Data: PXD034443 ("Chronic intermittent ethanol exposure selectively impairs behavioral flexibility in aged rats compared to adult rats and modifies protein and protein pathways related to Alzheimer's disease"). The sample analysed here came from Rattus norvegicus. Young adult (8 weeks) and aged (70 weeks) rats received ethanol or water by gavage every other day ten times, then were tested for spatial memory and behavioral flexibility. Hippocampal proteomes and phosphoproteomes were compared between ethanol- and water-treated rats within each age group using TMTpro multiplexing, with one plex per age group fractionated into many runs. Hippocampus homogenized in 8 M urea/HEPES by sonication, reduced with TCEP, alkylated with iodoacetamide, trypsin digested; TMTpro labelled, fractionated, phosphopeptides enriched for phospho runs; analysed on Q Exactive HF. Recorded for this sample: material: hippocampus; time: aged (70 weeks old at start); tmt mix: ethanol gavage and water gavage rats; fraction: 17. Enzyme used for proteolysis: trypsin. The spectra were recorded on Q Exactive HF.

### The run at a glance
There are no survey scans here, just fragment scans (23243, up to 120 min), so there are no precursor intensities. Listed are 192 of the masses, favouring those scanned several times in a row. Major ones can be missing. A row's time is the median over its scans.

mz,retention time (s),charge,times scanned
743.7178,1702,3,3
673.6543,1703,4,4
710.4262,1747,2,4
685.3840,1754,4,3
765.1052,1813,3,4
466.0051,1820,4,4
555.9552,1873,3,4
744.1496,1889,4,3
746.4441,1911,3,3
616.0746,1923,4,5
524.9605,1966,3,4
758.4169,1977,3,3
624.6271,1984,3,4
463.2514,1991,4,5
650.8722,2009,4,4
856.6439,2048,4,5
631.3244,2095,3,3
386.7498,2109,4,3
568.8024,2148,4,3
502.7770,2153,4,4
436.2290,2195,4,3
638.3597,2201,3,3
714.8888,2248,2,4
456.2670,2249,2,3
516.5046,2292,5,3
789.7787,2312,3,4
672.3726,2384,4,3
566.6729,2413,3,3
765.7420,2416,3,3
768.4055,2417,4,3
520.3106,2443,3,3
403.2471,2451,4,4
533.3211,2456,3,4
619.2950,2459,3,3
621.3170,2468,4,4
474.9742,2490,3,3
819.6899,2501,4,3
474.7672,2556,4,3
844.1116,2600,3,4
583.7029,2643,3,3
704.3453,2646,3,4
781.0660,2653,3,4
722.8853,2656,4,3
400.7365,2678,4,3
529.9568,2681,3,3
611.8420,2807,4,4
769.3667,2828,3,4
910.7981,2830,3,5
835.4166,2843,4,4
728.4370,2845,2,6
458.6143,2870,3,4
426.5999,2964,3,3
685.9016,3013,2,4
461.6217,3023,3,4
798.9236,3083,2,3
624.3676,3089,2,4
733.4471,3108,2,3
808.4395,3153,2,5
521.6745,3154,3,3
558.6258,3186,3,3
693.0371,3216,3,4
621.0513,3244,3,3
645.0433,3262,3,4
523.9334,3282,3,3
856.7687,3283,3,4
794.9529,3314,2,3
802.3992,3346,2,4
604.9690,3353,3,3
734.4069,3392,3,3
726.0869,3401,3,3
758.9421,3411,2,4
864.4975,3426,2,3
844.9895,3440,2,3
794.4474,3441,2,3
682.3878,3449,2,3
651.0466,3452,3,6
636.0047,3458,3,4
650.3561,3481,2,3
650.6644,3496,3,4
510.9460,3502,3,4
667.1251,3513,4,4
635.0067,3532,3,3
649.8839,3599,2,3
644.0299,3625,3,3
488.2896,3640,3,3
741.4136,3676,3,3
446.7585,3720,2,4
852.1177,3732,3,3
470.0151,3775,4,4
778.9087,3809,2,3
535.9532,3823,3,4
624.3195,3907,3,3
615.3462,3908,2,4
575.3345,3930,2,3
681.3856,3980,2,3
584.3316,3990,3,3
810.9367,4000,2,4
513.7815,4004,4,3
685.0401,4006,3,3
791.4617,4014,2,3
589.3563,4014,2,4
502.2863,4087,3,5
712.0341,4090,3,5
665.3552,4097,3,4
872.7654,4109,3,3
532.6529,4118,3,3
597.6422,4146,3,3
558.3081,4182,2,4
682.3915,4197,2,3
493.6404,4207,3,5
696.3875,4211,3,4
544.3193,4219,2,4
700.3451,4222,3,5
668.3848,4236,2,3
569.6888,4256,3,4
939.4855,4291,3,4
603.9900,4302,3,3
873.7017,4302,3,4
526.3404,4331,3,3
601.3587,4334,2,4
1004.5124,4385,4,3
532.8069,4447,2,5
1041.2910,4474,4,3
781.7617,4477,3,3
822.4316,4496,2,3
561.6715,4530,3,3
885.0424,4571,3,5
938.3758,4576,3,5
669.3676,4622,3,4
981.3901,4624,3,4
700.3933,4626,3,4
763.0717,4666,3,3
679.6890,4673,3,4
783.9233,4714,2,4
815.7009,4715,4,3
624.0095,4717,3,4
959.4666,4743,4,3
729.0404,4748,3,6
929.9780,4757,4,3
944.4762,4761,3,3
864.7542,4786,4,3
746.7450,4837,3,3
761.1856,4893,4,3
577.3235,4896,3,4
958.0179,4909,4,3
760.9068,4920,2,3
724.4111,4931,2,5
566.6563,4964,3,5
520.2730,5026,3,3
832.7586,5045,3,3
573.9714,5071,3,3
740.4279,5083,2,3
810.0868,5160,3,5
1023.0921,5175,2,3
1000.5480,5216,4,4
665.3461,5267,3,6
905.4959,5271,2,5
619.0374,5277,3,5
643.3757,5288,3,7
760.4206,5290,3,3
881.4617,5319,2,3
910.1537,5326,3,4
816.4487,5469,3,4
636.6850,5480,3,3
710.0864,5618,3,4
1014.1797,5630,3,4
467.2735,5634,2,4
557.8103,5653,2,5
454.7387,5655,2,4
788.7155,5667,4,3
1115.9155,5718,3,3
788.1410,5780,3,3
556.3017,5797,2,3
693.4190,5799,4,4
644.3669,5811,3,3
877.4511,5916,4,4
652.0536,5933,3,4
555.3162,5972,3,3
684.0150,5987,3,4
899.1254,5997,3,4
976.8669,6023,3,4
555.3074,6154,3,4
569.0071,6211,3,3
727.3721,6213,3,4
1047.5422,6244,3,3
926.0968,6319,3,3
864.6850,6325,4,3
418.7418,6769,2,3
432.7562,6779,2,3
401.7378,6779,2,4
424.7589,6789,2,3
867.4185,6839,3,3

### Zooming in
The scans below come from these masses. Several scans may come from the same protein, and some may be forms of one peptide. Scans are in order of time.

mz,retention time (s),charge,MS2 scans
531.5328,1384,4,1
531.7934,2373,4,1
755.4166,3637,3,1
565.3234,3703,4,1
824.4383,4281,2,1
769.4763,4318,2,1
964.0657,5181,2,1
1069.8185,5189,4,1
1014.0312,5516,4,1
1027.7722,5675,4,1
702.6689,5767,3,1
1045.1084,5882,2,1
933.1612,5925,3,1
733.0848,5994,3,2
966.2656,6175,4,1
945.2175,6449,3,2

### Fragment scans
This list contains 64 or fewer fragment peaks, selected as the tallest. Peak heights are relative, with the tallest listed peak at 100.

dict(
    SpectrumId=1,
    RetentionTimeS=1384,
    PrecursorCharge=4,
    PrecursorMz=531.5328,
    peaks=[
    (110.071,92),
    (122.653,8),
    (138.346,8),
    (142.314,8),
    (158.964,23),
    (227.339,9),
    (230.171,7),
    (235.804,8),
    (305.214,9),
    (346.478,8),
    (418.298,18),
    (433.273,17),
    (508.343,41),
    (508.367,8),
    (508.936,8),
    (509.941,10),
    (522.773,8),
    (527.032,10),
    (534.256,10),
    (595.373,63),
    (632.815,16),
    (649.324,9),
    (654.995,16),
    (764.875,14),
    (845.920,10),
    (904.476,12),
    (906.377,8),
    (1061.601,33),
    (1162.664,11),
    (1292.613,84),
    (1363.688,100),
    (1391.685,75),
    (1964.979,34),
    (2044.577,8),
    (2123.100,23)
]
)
Likeliest peptide: (tmtpro)-QC(cam)C(cam)GTRPQVHSGK(tmtpro)
Probability: 0.99
Close rivals: none found
Fragment assignments:
- immonium H, 110.071
- cleaved tag, 305.214
- b1, 433.273
- y2, 508.343
- precursor-H2O^4+, 527.032
- b6^2+, 534.256
- y3, 595.373
- b10^2+, 764.875
- y12^2+, 845.920
- b8, 1292.613
- a9, 1363.688
- b9, 1391.685
- precursor, 2123.100

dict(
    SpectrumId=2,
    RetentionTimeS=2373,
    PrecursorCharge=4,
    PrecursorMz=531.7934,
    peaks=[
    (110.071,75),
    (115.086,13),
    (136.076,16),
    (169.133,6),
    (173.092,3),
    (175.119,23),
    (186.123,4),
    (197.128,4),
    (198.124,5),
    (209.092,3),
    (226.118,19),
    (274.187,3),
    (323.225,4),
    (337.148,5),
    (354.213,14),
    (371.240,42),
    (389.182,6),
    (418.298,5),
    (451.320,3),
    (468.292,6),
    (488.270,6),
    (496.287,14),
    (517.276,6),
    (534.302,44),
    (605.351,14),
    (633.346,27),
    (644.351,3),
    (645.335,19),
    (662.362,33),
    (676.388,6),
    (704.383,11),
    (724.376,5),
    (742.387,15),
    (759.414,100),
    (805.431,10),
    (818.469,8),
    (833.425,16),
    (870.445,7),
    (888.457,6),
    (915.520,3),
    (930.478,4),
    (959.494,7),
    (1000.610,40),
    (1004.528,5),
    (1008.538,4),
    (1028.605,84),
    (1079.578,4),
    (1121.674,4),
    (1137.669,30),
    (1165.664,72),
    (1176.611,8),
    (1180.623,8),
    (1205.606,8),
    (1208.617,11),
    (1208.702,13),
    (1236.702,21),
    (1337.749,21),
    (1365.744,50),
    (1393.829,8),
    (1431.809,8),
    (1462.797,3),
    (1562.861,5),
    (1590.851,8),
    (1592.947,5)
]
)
Likeliest peptide: (tmtpro)-LDERPIHAEPQYPVR
Probability: 0.99
Close rivals: none found
Fragment assignments:
- immonium H, 110.071
- immonium Y, 136.076
- int PV-CO, 169.133
- y1, 175.119
- y3^2+, 186.123
- int PV, 197.128
- int PQ-CO, 198.124
- int PQ, 226.118
- y2, 274.187
- y3-NH3, 354.213
- y3, 371.240
- int PQY, 389.182
- b1, 418.298
- b10^3+, 488.270
- int ERPI, 496.287
- y4-NH3, 517.276
- y4, 534.302
- b3-H2O, 644.351
- y5-NH3, 645.335
- b3, 662.362
- y6-NH3, 742.387
- y6, 759.414
- b4, 818.469
- y7-H2O, 870.445
- y7, 888.457
- b5, 915.520
- y8, 959.494
- a6, 1000.610
- b6, 1028.605
- a7, 1137.669
- b7, 1165.664
- a8, 1208.702
- b8, 1236.702
- a9, 1337.749
- b9, 1365.744
- b10, 1462.797
- a11, 1562.861
- b11, 1590.851

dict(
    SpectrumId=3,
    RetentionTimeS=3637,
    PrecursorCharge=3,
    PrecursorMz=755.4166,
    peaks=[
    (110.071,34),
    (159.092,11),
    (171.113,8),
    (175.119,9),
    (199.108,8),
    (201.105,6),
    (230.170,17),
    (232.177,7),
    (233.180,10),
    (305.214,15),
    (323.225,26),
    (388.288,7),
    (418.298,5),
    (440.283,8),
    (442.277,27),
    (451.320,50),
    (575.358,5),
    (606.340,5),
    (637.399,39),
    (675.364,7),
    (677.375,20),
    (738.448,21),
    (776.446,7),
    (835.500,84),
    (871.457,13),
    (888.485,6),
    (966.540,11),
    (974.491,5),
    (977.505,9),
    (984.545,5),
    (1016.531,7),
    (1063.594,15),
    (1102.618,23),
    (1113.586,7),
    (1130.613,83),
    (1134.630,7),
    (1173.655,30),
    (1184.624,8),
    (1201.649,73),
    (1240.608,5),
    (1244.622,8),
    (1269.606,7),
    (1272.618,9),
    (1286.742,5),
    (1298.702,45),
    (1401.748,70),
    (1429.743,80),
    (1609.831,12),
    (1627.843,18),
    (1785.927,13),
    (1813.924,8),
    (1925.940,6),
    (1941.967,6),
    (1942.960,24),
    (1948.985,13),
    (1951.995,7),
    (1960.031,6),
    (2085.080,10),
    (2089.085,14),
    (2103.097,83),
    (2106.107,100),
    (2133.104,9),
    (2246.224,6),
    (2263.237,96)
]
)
Likeliest peptide: (tmtpro)-GGRPSELEAPMPTWK(tmtpro)
Probability: 0.99
Close rivals: none found
Fragment assignments:
- immonium W, 159.092
- int PT-CO, 171.113
- int PT, 199.108
- cleaved tag, 305.214
- y1, 451.320
- b3, 575.358
- y2, 637.399
- y3, 738.448
- y4, 835.500
- b6-NH3, 871.457
- b6, 888.485
- y5, 966.540
- b7-NH3, 984.545
- y6, 1063.594
- a8, 1102.618
- b8-NH3, 1113.586
- b8, 1130.613
- y7, 1134.630
- a9, 1173.655
- b9-NH3, 1184.624
- b9, 1201.649
- b10, 1298.702
- a11, 1401.748
- b11, 1429.743
- b13-H2O, 1609.831
- b13, 1627.843
- a14, 1785.927
- b14, 1813.924

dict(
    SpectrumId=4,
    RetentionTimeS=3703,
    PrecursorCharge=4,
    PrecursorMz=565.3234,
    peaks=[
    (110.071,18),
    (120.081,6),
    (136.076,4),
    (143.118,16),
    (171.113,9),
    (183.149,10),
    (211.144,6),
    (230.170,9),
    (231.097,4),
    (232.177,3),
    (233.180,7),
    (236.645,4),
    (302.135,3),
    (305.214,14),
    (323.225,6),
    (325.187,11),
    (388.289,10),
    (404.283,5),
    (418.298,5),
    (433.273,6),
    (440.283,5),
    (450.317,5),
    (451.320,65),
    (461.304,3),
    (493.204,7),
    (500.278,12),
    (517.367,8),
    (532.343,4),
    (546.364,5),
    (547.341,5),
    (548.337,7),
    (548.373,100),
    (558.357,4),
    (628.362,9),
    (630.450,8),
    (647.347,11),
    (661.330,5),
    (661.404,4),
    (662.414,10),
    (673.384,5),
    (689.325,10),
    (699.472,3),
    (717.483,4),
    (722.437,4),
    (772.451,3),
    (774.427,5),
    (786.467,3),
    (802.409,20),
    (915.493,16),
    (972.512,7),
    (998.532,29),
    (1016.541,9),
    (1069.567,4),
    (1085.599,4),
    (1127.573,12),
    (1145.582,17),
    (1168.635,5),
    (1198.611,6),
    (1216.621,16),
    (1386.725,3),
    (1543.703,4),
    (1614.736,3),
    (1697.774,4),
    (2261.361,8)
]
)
Likeliest peptide: unassigned

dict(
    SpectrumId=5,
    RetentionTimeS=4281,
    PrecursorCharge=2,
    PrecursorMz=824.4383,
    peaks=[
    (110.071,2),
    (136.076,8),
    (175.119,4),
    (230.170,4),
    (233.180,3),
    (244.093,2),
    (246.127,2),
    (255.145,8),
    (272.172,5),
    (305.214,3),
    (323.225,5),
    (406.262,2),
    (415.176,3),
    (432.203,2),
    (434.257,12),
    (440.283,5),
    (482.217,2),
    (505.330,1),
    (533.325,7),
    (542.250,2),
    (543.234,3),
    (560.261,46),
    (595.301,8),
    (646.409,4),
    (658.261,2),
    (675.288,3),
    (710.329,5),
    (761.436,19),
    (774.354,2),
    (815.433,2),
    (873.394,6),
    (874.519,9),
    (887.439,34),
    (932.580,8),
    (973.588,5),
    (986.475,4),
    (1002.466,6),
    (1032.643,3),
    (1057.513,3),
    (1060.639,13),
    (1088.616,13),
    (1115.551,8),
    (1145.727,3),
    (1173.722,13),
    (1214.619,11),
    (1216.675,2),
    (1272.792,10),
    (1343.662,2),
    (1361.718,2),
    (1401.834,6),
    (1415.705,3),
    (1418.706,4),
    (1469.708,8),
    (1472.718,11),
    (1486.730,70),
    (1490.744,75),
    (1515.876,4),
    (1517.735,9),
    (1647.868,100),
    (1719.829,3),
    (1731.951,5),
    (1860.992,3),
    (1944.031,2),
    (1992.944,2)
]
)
Likeliest peptide: (tmtpro)-EVLDLVDQC(cam)PR
Probability: 0.99
Close rivals: none found
Fragment assignments:
- y1, 175.119
- y2-NH3, 255.145
- y2, 272.172
- cleaved tag, 305.214
- a1, 406.262
- y3-NH3, 415.176
- y3, 432.203
- b1, 434.257
- a2, 505.330
- b2, 533.325
- y4-H2O, 542.250
- y4-NH3, 543.234
- y4, 560.261
- b3, 646.409
- y5-NH3, 658.261
- y5, 675.288
- b4, 761.436
- y6, 774.354
- precursor-H2O^2+, 815.433
- b5, 874.519
- y7, 887.439
- b6, 973.588
- y8, 1002.466
- b7, 1088.616
- y9, 1115.551
- y10, 1214.619
- b8, 1216.675
- precursor, 1647.868

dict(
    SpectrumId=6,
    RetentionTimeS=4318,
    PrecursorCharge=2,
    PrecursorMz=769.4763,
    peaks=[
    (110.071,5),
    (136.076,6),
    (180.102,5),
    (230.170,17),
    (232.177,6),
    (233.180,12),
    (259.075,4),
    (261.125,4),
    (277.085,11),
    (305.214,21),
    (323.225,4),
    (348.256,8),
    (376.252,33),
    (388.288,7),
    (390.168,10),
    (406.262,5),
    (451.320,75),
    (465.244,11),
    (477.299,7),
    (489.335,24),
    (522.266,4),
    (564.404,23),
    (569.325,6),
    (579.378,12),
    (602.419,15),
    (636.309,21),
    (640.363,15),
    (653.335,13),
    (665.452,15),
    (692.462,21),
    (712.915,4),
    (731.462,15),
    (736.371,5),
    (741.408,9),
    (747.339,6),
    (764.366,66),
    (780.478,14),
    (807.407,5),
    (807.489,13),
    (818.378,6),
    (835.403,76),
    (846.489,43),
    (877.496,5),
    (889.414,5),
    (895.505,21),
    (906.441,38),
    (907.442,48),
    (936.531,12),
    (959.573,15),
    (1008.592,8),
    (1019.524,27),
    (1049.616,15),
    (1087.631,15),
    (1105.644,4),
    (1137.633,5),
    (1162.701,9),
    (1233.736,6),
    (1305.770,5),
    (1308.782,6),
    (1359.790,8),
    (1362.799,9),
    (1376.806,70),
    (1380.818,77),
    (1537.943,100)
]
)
Likeliest peptide: (tmtpro)-AILEDLQK(tmtpro)
Probability: 0.99
Close rivals: none found
Fragment assignments:
- cleaved tag, 305.214
- a1, 348.256
- b1, 376.252
- y1, 451.320
- b2, 489.335
- y2, 579.378
- b3, 602.419
- y3, 692.462
- b4, 731.462
- y4, 807.489
- b5, 846.489
- y5, 936.531
- b6, 959.573
- y6, 1049.616
- b7, 1087.631
- y7, 1162.701
- precursor, 1537.943

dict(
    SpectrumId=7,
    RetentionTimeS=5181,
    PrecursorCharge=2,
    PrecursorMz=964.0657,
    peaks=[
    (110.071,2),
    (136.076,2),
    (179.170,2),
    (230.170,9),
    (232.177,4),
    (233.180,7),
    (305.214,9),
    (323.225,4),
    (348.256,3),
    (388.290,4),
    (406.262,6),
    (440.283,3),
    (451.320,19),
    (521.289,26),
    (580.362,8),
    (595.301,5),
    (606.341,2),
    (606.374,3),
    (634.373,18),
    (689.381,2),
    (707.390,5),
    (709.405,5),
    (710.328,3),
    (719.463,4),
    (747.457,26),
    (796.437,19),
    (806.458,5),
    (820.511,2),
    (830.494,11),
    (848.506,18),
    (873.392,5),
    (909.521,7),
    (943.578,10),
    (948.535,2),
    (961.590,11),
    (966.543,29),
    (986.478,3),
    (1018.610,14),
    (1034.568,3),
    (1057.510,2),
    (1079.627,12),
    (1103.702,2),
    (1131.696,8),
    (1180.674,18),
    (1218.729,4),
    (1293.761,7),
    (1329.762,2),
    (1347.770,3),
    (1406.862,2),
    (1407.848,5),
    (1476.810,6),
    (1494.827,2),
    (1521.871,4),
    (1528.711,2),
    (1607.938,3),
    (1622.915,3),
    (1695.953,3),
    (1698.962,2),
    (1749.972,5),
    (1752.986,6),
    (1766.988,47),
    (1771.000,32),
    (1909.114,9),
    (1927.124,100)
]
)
Likeliest peptide: (tmtpro)-TDLLTLGLSEEK(tmtpro)
Probability: 0.99
Close rivals: none found
Fragment assignments:
- cleaved tag, 305.214
- b1, 406.262
- y1, 451.320
- b2, 521.289
- y2, 580.362
- a3, 606.374
- b3, 634.373
- y3, 709.405
- a4, 719.463
- b4, 747.457
- y4, 796.437
- a5, 820.511
- b5-H2O, 830.494
- b5, 848.506
- y5, 909.521
- b6-H2O, 943.578
- y6-H2O, 948.535
- b6, 961.590
- y6, 966.543
- b7, 1018.610
- y7, 1079.627
- a8, 1103.702
- b8, 1131.696
- y8, 1180.674
- b9, 1218.729
- y9, 1293.761
- b10-H2O, 1329.762
- b10, 1347.770
- b11, 1476.810
- y11, 1521.871
- precursor, 1927.124

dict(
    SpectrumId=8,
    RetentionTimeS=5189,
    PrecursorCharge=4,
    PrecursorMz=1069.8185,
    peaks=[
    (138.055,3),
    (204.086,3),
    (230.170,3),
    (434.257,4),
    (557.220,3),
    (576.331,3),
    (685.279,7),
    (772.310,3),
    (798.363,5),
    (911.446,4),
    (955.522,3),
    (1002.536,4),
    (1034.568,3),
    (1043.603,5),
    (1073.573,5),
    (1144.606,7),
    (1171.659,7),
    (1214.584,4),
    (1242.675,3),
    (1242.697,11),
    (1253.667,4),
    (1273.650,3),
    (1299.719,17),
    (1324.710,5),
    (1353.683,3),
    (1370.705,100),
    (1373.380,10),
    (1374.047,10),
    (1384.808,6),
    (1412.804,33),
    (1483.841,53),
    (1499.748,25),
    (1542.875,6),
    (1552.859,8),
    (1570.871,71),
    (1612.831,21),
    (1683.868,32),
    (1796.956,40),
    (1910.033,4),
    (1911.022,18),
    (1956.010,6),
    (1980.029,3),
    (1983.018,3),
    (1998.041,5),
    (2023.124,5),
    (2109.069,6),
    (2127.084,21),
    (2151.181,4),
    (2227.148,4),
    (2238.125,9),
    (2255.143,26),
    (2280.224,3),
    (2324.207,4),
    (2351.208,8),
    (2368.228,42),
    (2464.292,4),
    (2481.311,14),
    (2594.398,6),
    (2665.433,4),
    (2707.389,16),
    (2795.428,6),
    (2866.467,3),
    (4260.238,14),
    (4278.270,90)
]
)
Likeliest peptide: no peptide assigned

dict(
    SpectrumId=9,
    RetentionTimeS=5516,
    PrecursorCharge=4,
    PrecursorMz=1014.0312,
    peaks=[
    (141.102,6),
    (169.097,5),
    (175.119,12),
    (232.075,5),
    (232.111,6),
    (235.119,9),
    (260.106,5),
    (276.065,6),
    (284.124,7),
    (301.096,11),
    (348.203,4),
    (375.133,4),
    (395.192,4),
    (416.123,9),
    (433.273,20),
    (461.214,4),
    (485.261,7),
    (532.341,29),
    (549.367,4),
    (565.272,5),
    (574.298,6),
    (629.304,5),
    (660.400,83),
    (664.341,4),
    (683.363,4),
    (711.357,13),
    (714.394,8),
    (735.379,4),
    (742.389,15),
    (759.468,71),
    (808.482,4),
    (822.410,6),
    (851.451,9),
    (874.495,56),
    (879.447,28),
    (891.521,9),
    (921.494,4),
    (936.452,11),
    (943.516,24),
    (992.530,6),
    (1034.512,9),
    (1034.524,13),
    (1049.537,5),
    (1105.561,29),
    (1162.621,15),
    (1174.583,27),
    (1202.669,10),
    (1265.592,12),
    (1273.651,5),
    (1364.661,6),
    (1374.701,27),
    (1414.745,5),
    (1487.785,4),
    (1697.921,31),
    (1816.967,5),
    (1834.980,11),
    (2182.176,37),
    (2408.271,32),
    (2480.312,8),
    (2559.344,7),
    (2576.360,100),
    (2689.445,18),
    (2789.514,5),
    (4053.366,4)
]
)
Likeliest peptide: (tmtpro)-QVQVDC(cam)AC(cam)VLPAPEPHLHPLLPDLLNSAVFQDR
Probability: 0.99
Close rivals: none found
Fragment assignments:
- int PA-CO, 141.102
- int PA, 169.097
- y1, 175.119
- int C(cam)A, 232.075
- int C(cam)V-CO, 232.111
- int PH, 235.119
- int C(cam)V, 260.106
- int DC(cam), 276.065
- int PHL, 348.203
- int VDC(cam), 375.133
- int PAPE, 395.192
- b1, 433.273
- int PEPH, 461.214
- int PHLH, 485.261
- b2, 532.341
- y4, 565.272
- int PEPHL, 574.298
- int PAPEPH, 629.304
- b3, 660.400
- y5, 664.341
- int PEPHLH, 711.357
- y6, 735.379
- b4, 759.468
- y7, 822.410
- b5, 874.495
- y8, 936.452
- b6, 1034.524
- y9, 1049.537
- b7, 1105.561
- y10, 1162.621
- y31^3+, 1174.583
- b8, 1265.592
- b9, 1364.661
- y12, 1374.701
- y13, 1487.785
- y15, 1697.921
- y16-H2O, 1816.967
- y16, 1834.980
- y19, 2182.176
- y21, 2408.271
- y23-NH3, 2559.344
- y23, 2576.360
- y24, 2689.445

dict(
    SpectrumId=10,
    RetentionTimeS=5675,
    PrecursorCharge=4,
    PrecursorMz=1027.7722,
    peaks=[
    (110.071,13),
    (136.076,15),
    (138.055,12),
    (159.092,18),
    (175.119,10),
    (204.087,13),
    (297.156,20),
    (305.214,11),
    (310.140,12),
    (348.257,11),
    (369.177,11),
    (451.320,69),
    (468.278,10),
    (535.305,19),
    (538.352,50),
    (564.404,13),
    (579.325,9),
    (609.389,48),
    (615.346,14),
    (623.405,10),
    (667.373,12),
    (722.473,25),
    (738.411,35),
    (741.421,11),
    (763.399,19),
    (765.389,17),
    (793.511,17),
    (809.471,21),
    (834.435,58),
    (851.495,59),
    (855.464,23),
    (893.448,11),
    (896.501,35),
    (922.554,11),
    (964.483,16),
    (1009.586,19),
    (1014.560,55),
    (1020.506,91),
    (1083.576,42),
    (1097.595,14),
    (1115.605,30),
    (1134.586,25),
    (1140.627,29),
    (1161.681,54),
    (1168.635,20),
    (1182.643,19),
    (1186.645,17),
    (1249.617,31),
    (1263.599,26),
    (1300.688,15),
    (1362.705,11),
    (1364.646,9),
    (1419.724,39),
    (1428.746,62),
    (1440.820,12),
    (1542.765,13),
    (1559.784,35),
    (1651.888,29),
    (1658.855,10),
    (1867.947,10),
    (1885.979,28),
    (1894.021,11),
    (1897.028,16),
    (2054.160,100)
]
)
Likeliest peptide: (tmtpro)-SFQALYTANQMVNIC(cam)DPAQPETYPAAEALASK(tmtpro)
Probability: 0.99
Close rivals: none found
Fragment assignments:
- immonium Y, 136.076
- int PAQ, 297.156
- cleaved tag, 305.214
- int PAAE, 369.177
- y1, 451.320
- y2, 538.352
- y3, 609.389
- b3, 667.373
- y4, 722.473
- b4, 738.411
- y5, 793.511
- b5, 851.495
- y6, 922.554
- b6, 1014.560
- b7-H2O, 1097.595
- b7, 1115.605
- y9, 1161.681
- b8-H2O, 1168.635
- b8, 1186.645
- b9, 1300.688
- b10, 1428.746
- b11-NH3, 1542.765
- b11, 1559.784
- y13, 1651.888
- b12, 1658.855
- b14, 1885.979

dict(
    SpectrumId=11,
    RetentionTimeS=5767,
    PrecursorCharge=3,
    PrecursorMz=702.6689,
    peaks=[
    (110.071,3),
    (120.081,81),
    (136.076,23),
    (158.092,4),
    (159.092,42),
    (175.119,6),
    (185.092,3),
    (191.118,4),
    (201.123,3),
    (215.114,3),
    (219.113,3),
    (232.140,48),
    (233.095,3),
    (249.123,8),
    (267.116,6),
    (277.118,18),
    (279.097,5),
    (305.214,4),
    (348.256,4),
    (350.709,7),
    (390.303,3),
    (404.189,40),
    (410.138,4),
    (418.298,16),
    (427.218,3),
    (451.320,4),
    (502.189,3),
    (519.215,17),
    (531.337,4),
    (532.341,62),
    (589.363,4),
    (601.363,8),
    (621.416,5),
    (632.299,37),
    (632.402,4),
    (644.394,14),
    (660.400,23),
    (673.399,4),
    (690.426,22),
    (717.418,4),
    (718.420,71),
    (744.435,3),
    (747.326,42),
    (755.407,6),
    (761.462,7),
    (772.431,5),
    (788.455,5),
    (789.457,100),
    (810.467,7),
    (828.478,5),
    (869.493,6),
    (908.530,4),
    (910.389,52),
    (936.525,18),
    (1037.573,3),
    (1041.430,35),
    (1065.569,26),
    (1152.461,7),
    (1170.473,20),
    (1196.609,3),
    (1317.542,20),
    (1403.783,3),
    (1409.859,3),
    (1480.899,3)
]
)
Likeliest peptide: (tmtpro)-LNWAFEMYDLDGDGR
Probability: 0.99
Close rivals: none found
Fragment assignments:
- immonium F, 120.081
- immonium Y, 136.076
- y1-NH3, 158.092
- immonium W, 159.092
- y1, 175.119
- int AF-CO, 191.118
- y2-NH3, 215.114
- int AF, 219.113
- y2, 232.140
- int FE-CO, 249.123
- int FE, 277.118
- int YD, 279.097
- cleaved tag, 305.214
- a1, 390.303
- y4, 404.189
- int MYD, 410.138
- b1, 418.298
- y5-NH3, 502.189
- y5, 519.215
- b2, 532.341
- y6, 632.299
- a3, 690.426
- b3, 718.420
- y7, 747.326
- a4, 761.462
- b4-NH3, 772.431
- b4, 789.457
- a5, 908.530
- y8, 910.389
- b5, 936.525
- a6, 1037.573
- y9, 1041.430
- b6, 1065.569
- y10-H2O, 1152.461
- y10, 1170.473
- b7, 1196.609
- y11, 1317.542

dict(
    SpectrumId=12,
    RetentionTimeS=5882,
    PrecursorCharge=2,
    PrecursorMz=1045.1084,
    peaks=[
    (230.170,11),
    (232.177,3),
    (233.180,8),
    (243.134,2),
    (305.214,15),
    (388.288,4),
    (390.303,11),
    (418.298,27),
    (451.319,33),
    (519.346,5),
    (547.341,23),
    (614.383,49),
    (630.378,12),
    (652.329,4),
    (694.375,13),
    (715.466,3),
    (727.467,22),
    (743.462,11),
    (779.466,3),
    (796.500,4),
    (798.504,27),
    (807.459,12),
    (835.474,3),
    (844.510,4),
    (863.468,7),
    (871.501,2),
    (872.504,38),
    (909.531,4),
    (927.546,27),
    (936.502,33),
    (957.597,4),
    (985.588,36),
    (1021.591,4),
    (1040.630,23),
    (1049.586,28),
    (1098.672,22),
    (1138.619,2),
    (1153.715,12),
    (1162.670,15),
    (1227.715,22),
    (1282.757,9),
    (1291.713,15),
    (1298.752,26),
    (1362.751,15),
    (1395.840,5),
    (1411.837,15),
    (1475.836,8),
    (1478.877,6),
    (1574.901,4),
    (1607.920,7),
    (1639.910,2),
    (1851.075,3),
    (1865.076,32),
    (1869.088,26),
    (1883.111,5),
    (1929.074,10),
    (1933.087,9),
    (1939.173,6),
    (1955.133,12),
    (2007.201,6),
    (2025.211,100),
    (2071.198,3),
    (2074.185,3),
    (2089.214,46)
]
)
Likeliest peptide: (tmtpro)-LEM(ox)LEIIEAIYK(tmtpro)
Probability: 0.99
Close rivals: none found
Fragment assignments:
- int LE, 243.134
- cleaved tag, 305.214
- a1, 390.303
- b1, 418.298
- y1, 451.319
- a2, 519.346
- b2, 547.341
- y2, 614.383
- b3-CH4SO, 630.378
- b3, 694.375
- y3, 727.467
- b4-CH4SO, 743.462
- a4, 779.466
- y4, 798.504
- b4, 807.459
- b5-CH4SO, 872.504
- y5-H2O, 909.531
- y5, 927.546
- b5, 936.502
- b6-CH4SO, 985.588
- a6, 1021.591
- y6, 1040.630
- b6, 1049.586
- b7-CH4SO, 1098.672
- y7, 1153.715
- b7, 1162.670
- b8-CH4SO, 1227.715
- y8, 1282.757
- b8, 1291.713
- b9-CH4SO, 1298.752
- b9, 1362.751
- y9, 1395.840
- b10-CH4SO, 1411.837
- b10, 1475.836
- y10-CH4SO, 1478.877
- b11-CH4SO, 1574.901
- y11-CH4SO, 1607.920
- precursor, 2089.214

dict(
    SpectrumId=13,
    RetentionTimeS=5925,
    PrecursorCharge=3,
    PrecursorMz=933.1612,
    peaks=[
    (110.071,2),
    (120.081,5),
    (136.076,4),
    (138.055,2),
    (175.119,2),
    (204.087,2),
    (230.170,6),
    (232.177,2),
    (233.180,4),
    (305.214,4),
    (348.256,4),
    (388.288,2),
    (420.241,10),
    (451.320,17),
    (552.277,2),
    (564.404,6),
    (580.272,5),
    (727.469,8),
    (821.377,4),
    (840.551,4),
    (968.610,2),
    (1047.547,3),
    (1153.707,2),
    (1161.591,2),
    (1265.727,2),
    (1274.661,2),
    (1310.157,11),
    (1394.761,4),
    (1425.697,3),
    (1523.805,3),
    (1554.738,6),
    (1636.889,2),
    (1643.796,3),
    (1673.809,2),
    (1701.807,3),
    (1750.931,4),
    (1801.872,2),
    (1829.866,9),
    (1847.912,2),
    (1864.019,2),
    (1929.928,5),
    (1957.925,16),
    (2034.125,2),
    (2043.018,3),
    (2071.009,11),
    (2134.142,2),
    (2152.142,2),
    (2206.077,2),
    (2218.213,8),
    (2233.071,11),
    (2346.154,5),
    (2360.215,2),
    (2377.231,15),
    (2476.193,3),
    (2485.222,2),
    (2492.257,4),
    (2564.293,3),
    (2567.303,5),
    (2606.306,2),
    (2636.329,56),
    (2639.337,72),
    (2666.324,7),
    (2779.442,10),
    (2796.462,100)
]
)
Likeliest peptide: (tmtpro)-DC(cam)PSGILNLEEFQQLYIK(tmtpro), carrying a sodium ion in place of a proton (+21.982 Da) at an undetermined site
Probability: 0.90
Close rivals: none found
Fragment assignments:
- immonium F, 120.081
- immonium Y, 136.076
- cleaved tag, 305.214
- b1, 420.241
- y1, 451.320
- a2, 552.277
- y2, 564.404
- b2, 580.272
- y3, 727.469
- b5, 821.377
- y4, 840.551
- y5, 968.610
- b7, 1047.547
- b8, 1161.591
- y8, 1394.761
- y9, 1523.805
- b11, 1554.738
- y10, 1636.889
- a12, 1673.809
- b12, 1701.807
- y11, 1750.931
- a13, 1801.872
- b13, 1829.866
- y12, 1864.019
- a14, 1929.928
- b14, 1957.925
- y14, 2034.125
- a15, 2043.018
- b15, 2071.009
- y16, 2218.213
- y17-H2O, 2360.215

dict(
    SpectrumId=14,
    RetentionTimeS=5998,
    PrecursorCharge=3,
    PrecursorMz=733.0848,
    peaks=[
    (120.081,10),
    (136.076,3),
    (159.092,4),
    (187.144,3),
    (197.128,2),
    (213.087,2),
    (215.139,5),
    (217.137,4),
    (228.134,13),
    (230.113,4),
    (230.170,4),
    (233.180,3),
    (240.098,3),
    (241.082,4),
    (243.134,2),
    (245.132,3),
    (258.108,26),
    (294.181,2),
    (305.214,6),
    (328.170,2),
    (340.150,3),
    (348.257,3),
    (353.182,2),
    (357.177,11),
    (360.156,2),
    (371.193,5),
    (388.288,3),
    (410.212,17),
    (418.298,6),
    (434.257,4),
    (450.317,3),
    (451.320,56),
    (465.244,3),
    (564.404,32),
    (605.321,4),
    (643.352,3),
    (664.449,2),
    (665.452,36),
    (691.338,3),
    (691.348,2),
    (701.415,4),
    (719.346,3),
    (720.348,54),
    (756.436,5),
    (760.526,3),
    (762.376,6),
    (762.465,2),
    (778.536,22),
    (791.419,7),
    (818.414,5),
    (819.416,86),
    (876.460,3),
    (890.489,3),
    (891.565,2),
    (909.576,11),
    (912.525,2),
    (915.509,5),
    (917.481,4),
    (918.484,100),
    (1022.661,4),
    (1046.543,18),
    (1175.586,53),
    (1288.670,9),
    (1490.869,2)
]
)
Likeliest peptide: (tmtpro)-EGNDVVQELMLTLK(tmtpro)
Probability: 0.99
Close rivals: none found
Fragment assignments:
- int LT-CO, 187.144
- int LT-H2O, 197.128
- int LT, 215.139
- int LM-CO, 217.137
- int VQ, 228.134
- int QE-CO, 230.113
- int QE-H2O, 240.098
- int EL, 243.134
- int LM, 245.132
- int QE, 258.108
- cleaved tag, 305.214
- int QEL-H2O, 353.182
- int VQE, 357.177
- int QEL, 371.193
- b1, 434.257
- y1, 451.320
- y2, 564.404
- b3, 605.321
- y3, 665.452
- b4, 720.348
- y4-H2O, 760.526
- y4, 778.536
- a5, 791.419
- b5, 819.416
- a6, 890.489
- y5-H2O, 891.565
- y5, 909.576
- b6, 918.484
- y6, 1022.661
- b7, 1046.543
- b8, 1175.586
- b9, 1288.670

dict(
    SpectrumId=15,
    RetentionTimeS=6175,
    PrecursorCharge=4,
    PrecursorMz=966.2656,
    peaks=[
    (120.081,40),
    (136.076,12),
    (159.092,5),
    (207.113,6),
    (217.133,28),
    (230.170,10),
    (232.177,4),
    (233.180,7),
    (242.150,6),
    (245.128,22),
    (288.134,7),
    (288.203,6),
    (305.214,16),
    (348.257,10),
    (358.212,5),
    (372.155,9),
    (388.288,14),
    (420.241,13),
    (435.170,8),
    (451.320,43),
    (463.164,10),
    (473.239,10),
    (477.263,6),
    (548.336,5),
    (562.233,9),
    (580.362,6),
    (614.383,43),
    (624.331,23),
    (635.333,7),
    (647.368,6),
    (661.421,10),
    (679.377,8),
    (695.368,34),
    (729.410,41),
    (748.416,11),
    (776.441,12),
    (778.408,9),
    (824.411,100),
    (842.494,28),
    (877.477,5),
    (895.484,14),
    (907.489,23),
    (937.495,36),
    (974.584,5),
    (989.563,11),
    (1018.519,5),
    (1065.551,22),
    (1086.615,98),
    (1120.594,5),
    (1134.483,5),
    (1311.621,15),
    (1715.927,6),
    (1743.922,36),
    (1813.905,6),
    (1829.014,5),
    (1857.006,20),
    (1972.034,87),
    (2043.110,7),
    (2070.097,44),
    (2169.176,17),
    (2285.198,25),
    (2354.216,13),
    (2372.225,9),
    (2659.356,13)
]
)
Likeliest peptide: (tmtpro)-DGFAELQMDK(tmtpro)LDVVDSFGTVPFLDYK(tmtpro)
Probability: 0.99
Close rivals: none found
Fragment assignments:
- immonium F, 120.081
- immonium Y, 136.076
- int PF-CO, 217.133
- int LQ, 242.150
- int PF, 245.128
- cleaved tag, 305.214
- int PFL, 358.212
- b1, 420.241
- y1, 451.320
- int PFLD, 473.239
- b2, 477.263
- int DK(tmtpro), 548.336
- y2, 614.383
- b3, 624.331
- int DK(tmtpro)L, 661.421
- int MDK(tmtpro), 679.377
- b4, 695.368
- y3, 729.410
- b5, 824.411
- y4, 842.494
- b6, 937.495
- y5, 989.563
- b7, 1065.551
- y6, 1086.615
- b9, 1311.621
- a10, 1715.927
- b10, 1743.922
- a11, 1829.014
- b11, 1857.006
- b12, 1972.034
- b15, 2285.198
- b16-H2O, 2354.216
- b16, 2372.225
- b19-H2O, 2659.356

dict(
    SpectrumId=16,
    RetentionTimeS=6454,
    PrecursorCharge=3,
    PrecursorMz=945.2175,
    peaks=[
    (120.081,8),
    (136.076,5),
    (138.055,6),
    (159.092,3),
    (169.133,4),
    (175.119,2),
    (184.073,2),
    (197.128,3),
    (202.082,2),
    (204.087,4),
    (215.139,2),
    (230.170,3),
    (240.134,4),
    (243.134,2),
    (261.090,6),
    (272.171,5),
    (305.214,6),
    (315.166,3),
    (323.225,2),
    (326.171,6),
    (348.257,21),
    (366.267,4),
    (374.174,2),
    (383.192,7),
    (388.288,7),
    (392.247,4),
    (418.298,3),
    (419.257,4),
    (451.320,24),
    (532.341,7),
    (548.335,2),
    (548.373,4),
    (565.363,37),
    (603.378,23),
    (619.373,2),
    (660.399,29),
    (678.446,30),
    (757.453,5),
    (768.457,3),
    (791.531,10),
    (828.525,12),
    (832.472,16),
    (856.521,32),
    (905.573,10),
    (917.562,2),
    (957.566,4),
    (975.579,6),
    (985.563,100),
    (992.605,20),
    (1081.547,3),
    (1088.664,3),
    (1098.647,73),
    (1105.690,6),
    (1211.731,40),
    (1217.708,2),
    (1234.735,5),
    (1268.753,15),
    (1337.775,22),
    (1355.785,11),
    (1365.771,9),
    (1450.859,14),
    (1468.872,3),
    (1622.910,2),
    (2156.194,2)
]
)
Likeliest peptide: (tmtpro)-NLAGPVEIIGSIMEISNLLNK(tmtpro)
Probability: 0.99
Close rivals: none found
Fragment assignments:
- int PV-CO, 169.133
- int SN-H2O, 184.073
- int PV, 197.128
- int SN, 202.082
- int EI-CO, 215.139
- int EI, 243.134
- int ME, 261.090
- cleaved tag, 305.214
- int ISN, 315.166
- int PVE, 326.171
- int IME, 374.174
- int GPVE, 383.192
- b1, 419.257
- y1, 451.320
- b2, 532.341
- y2-NH3, 548.335
- y2, 565.363
- b3, 603.378
- b4, 660.399
- y3, 678.446
- b5, 757.453
- y4, 791.531
- a6, 828.525
- b6, 856.521
- y5, 905.573
- a7, 957.566
- y6-NH3, 975.579
- b7, 985.563
- y6, 992.605
- y7-NH3, 1088.664
- b8, 1098.647
- y7, 1105.690
- b9, 1211.731
- y8-NH3, 1217.708
- y8, 1234.735
- b10, 1268.753
- b11-H2O, 1337.775
- b11, 1355.785
- y9, 1365.771
- b12-H2O, 1450.859
- b12, 1468.872
- y12, 1622.910
- b18, 2156.194

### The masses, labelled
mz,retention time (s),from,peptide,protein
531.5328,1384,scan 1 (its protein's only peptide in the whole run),(tmtpro)-QC(cam)C(cam)GTRPQVHSGK(tmtpro),Slc30a1 (rests on one peptide)
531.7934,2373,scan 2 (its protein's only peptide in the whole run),(tmtpro)-LDERPIHAEPQYPVR,Cdh2 (rests on one peptide)
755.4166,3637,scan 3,(tmtpro)-GGRPSELEAPMPTWK(tmtpro),Fam98c
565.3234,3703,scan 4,not assigned,-
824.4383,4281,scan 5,(tmtpro)-EVLDLVDQC(cam)PR,Cmpk2
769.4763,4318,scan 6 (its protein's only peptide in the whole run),(tmtpro)-AILEDLQK(tmtpro),Acsl5 (rests on one peptide)
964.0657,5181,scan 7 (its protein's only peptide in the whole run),(tmtpro)-TDLLTLGLSEEK(tmtpro),Commd7 (rests on one peptide)
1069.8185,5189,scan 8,not assigned,-
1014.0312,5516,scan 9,(tmtpro)-QVQVDC(cam)AC(cam)VLPAPEPHLHPLLPDLLNSAVFQDR,Cmpk2
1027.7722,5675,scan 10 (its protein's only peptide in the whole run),(tmtpro)-SFQALYTANQMVNIC(cam)DPAQPETYPAAEALASK(tmtpro),Man2c1 (rests on one peptide)
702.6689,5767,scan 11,(tmtpro)-LNWAFEMYDLDGDGR,Hpcal4
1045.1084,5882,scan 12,(tmtpro)-LEM(ox)LEIIEAIYK(tmtpro),Hpcal4
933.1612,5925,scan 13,(tmtpro)-DC(cam)PSGILNLEEFQQLYIK(tmtpro) + a sodium ion in place of a proton (+21.982 Da) (site open),Hpcal4
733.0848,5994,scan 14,(tmtpro)-EGNDVVQELMLTLK(tmtpro),Fam98c
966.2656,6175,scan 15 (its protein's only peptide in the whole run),(tmtpro)-DGFAELQMDK(tmtpro)LDVVDSFGTVPFLDYK(tmtpro),Plxnc1 (rests on one peptide)
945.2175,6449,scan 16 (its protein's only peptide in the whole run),(tmtpro)-NLAGPVEIIGSIMEISNLLNK(tmtpro),Sh3pxd2a (rests on one peptide)

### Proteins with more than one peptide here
- Scans 3 and 14: 2 peptides of Family with sequence similarity 98, member C (Fam98c, F1LQ27). These scans cover residues 140-153 and 307-321 of its 344 residues.
- Scans 5 and 9: 2 peptides of UMP-CMP kinase 2, mitochondrial (Cmpk2, D3ZC63). These scans cover residues 184-216 and 235-245 of its 447 residues.
- Scans 11, 12 and 13: 3 peptides of Hippocalcin-like protein 4 (Hpcal4, P35332). These scans cover residues 37-54, 101-115 and 119-130 of its 191 residues.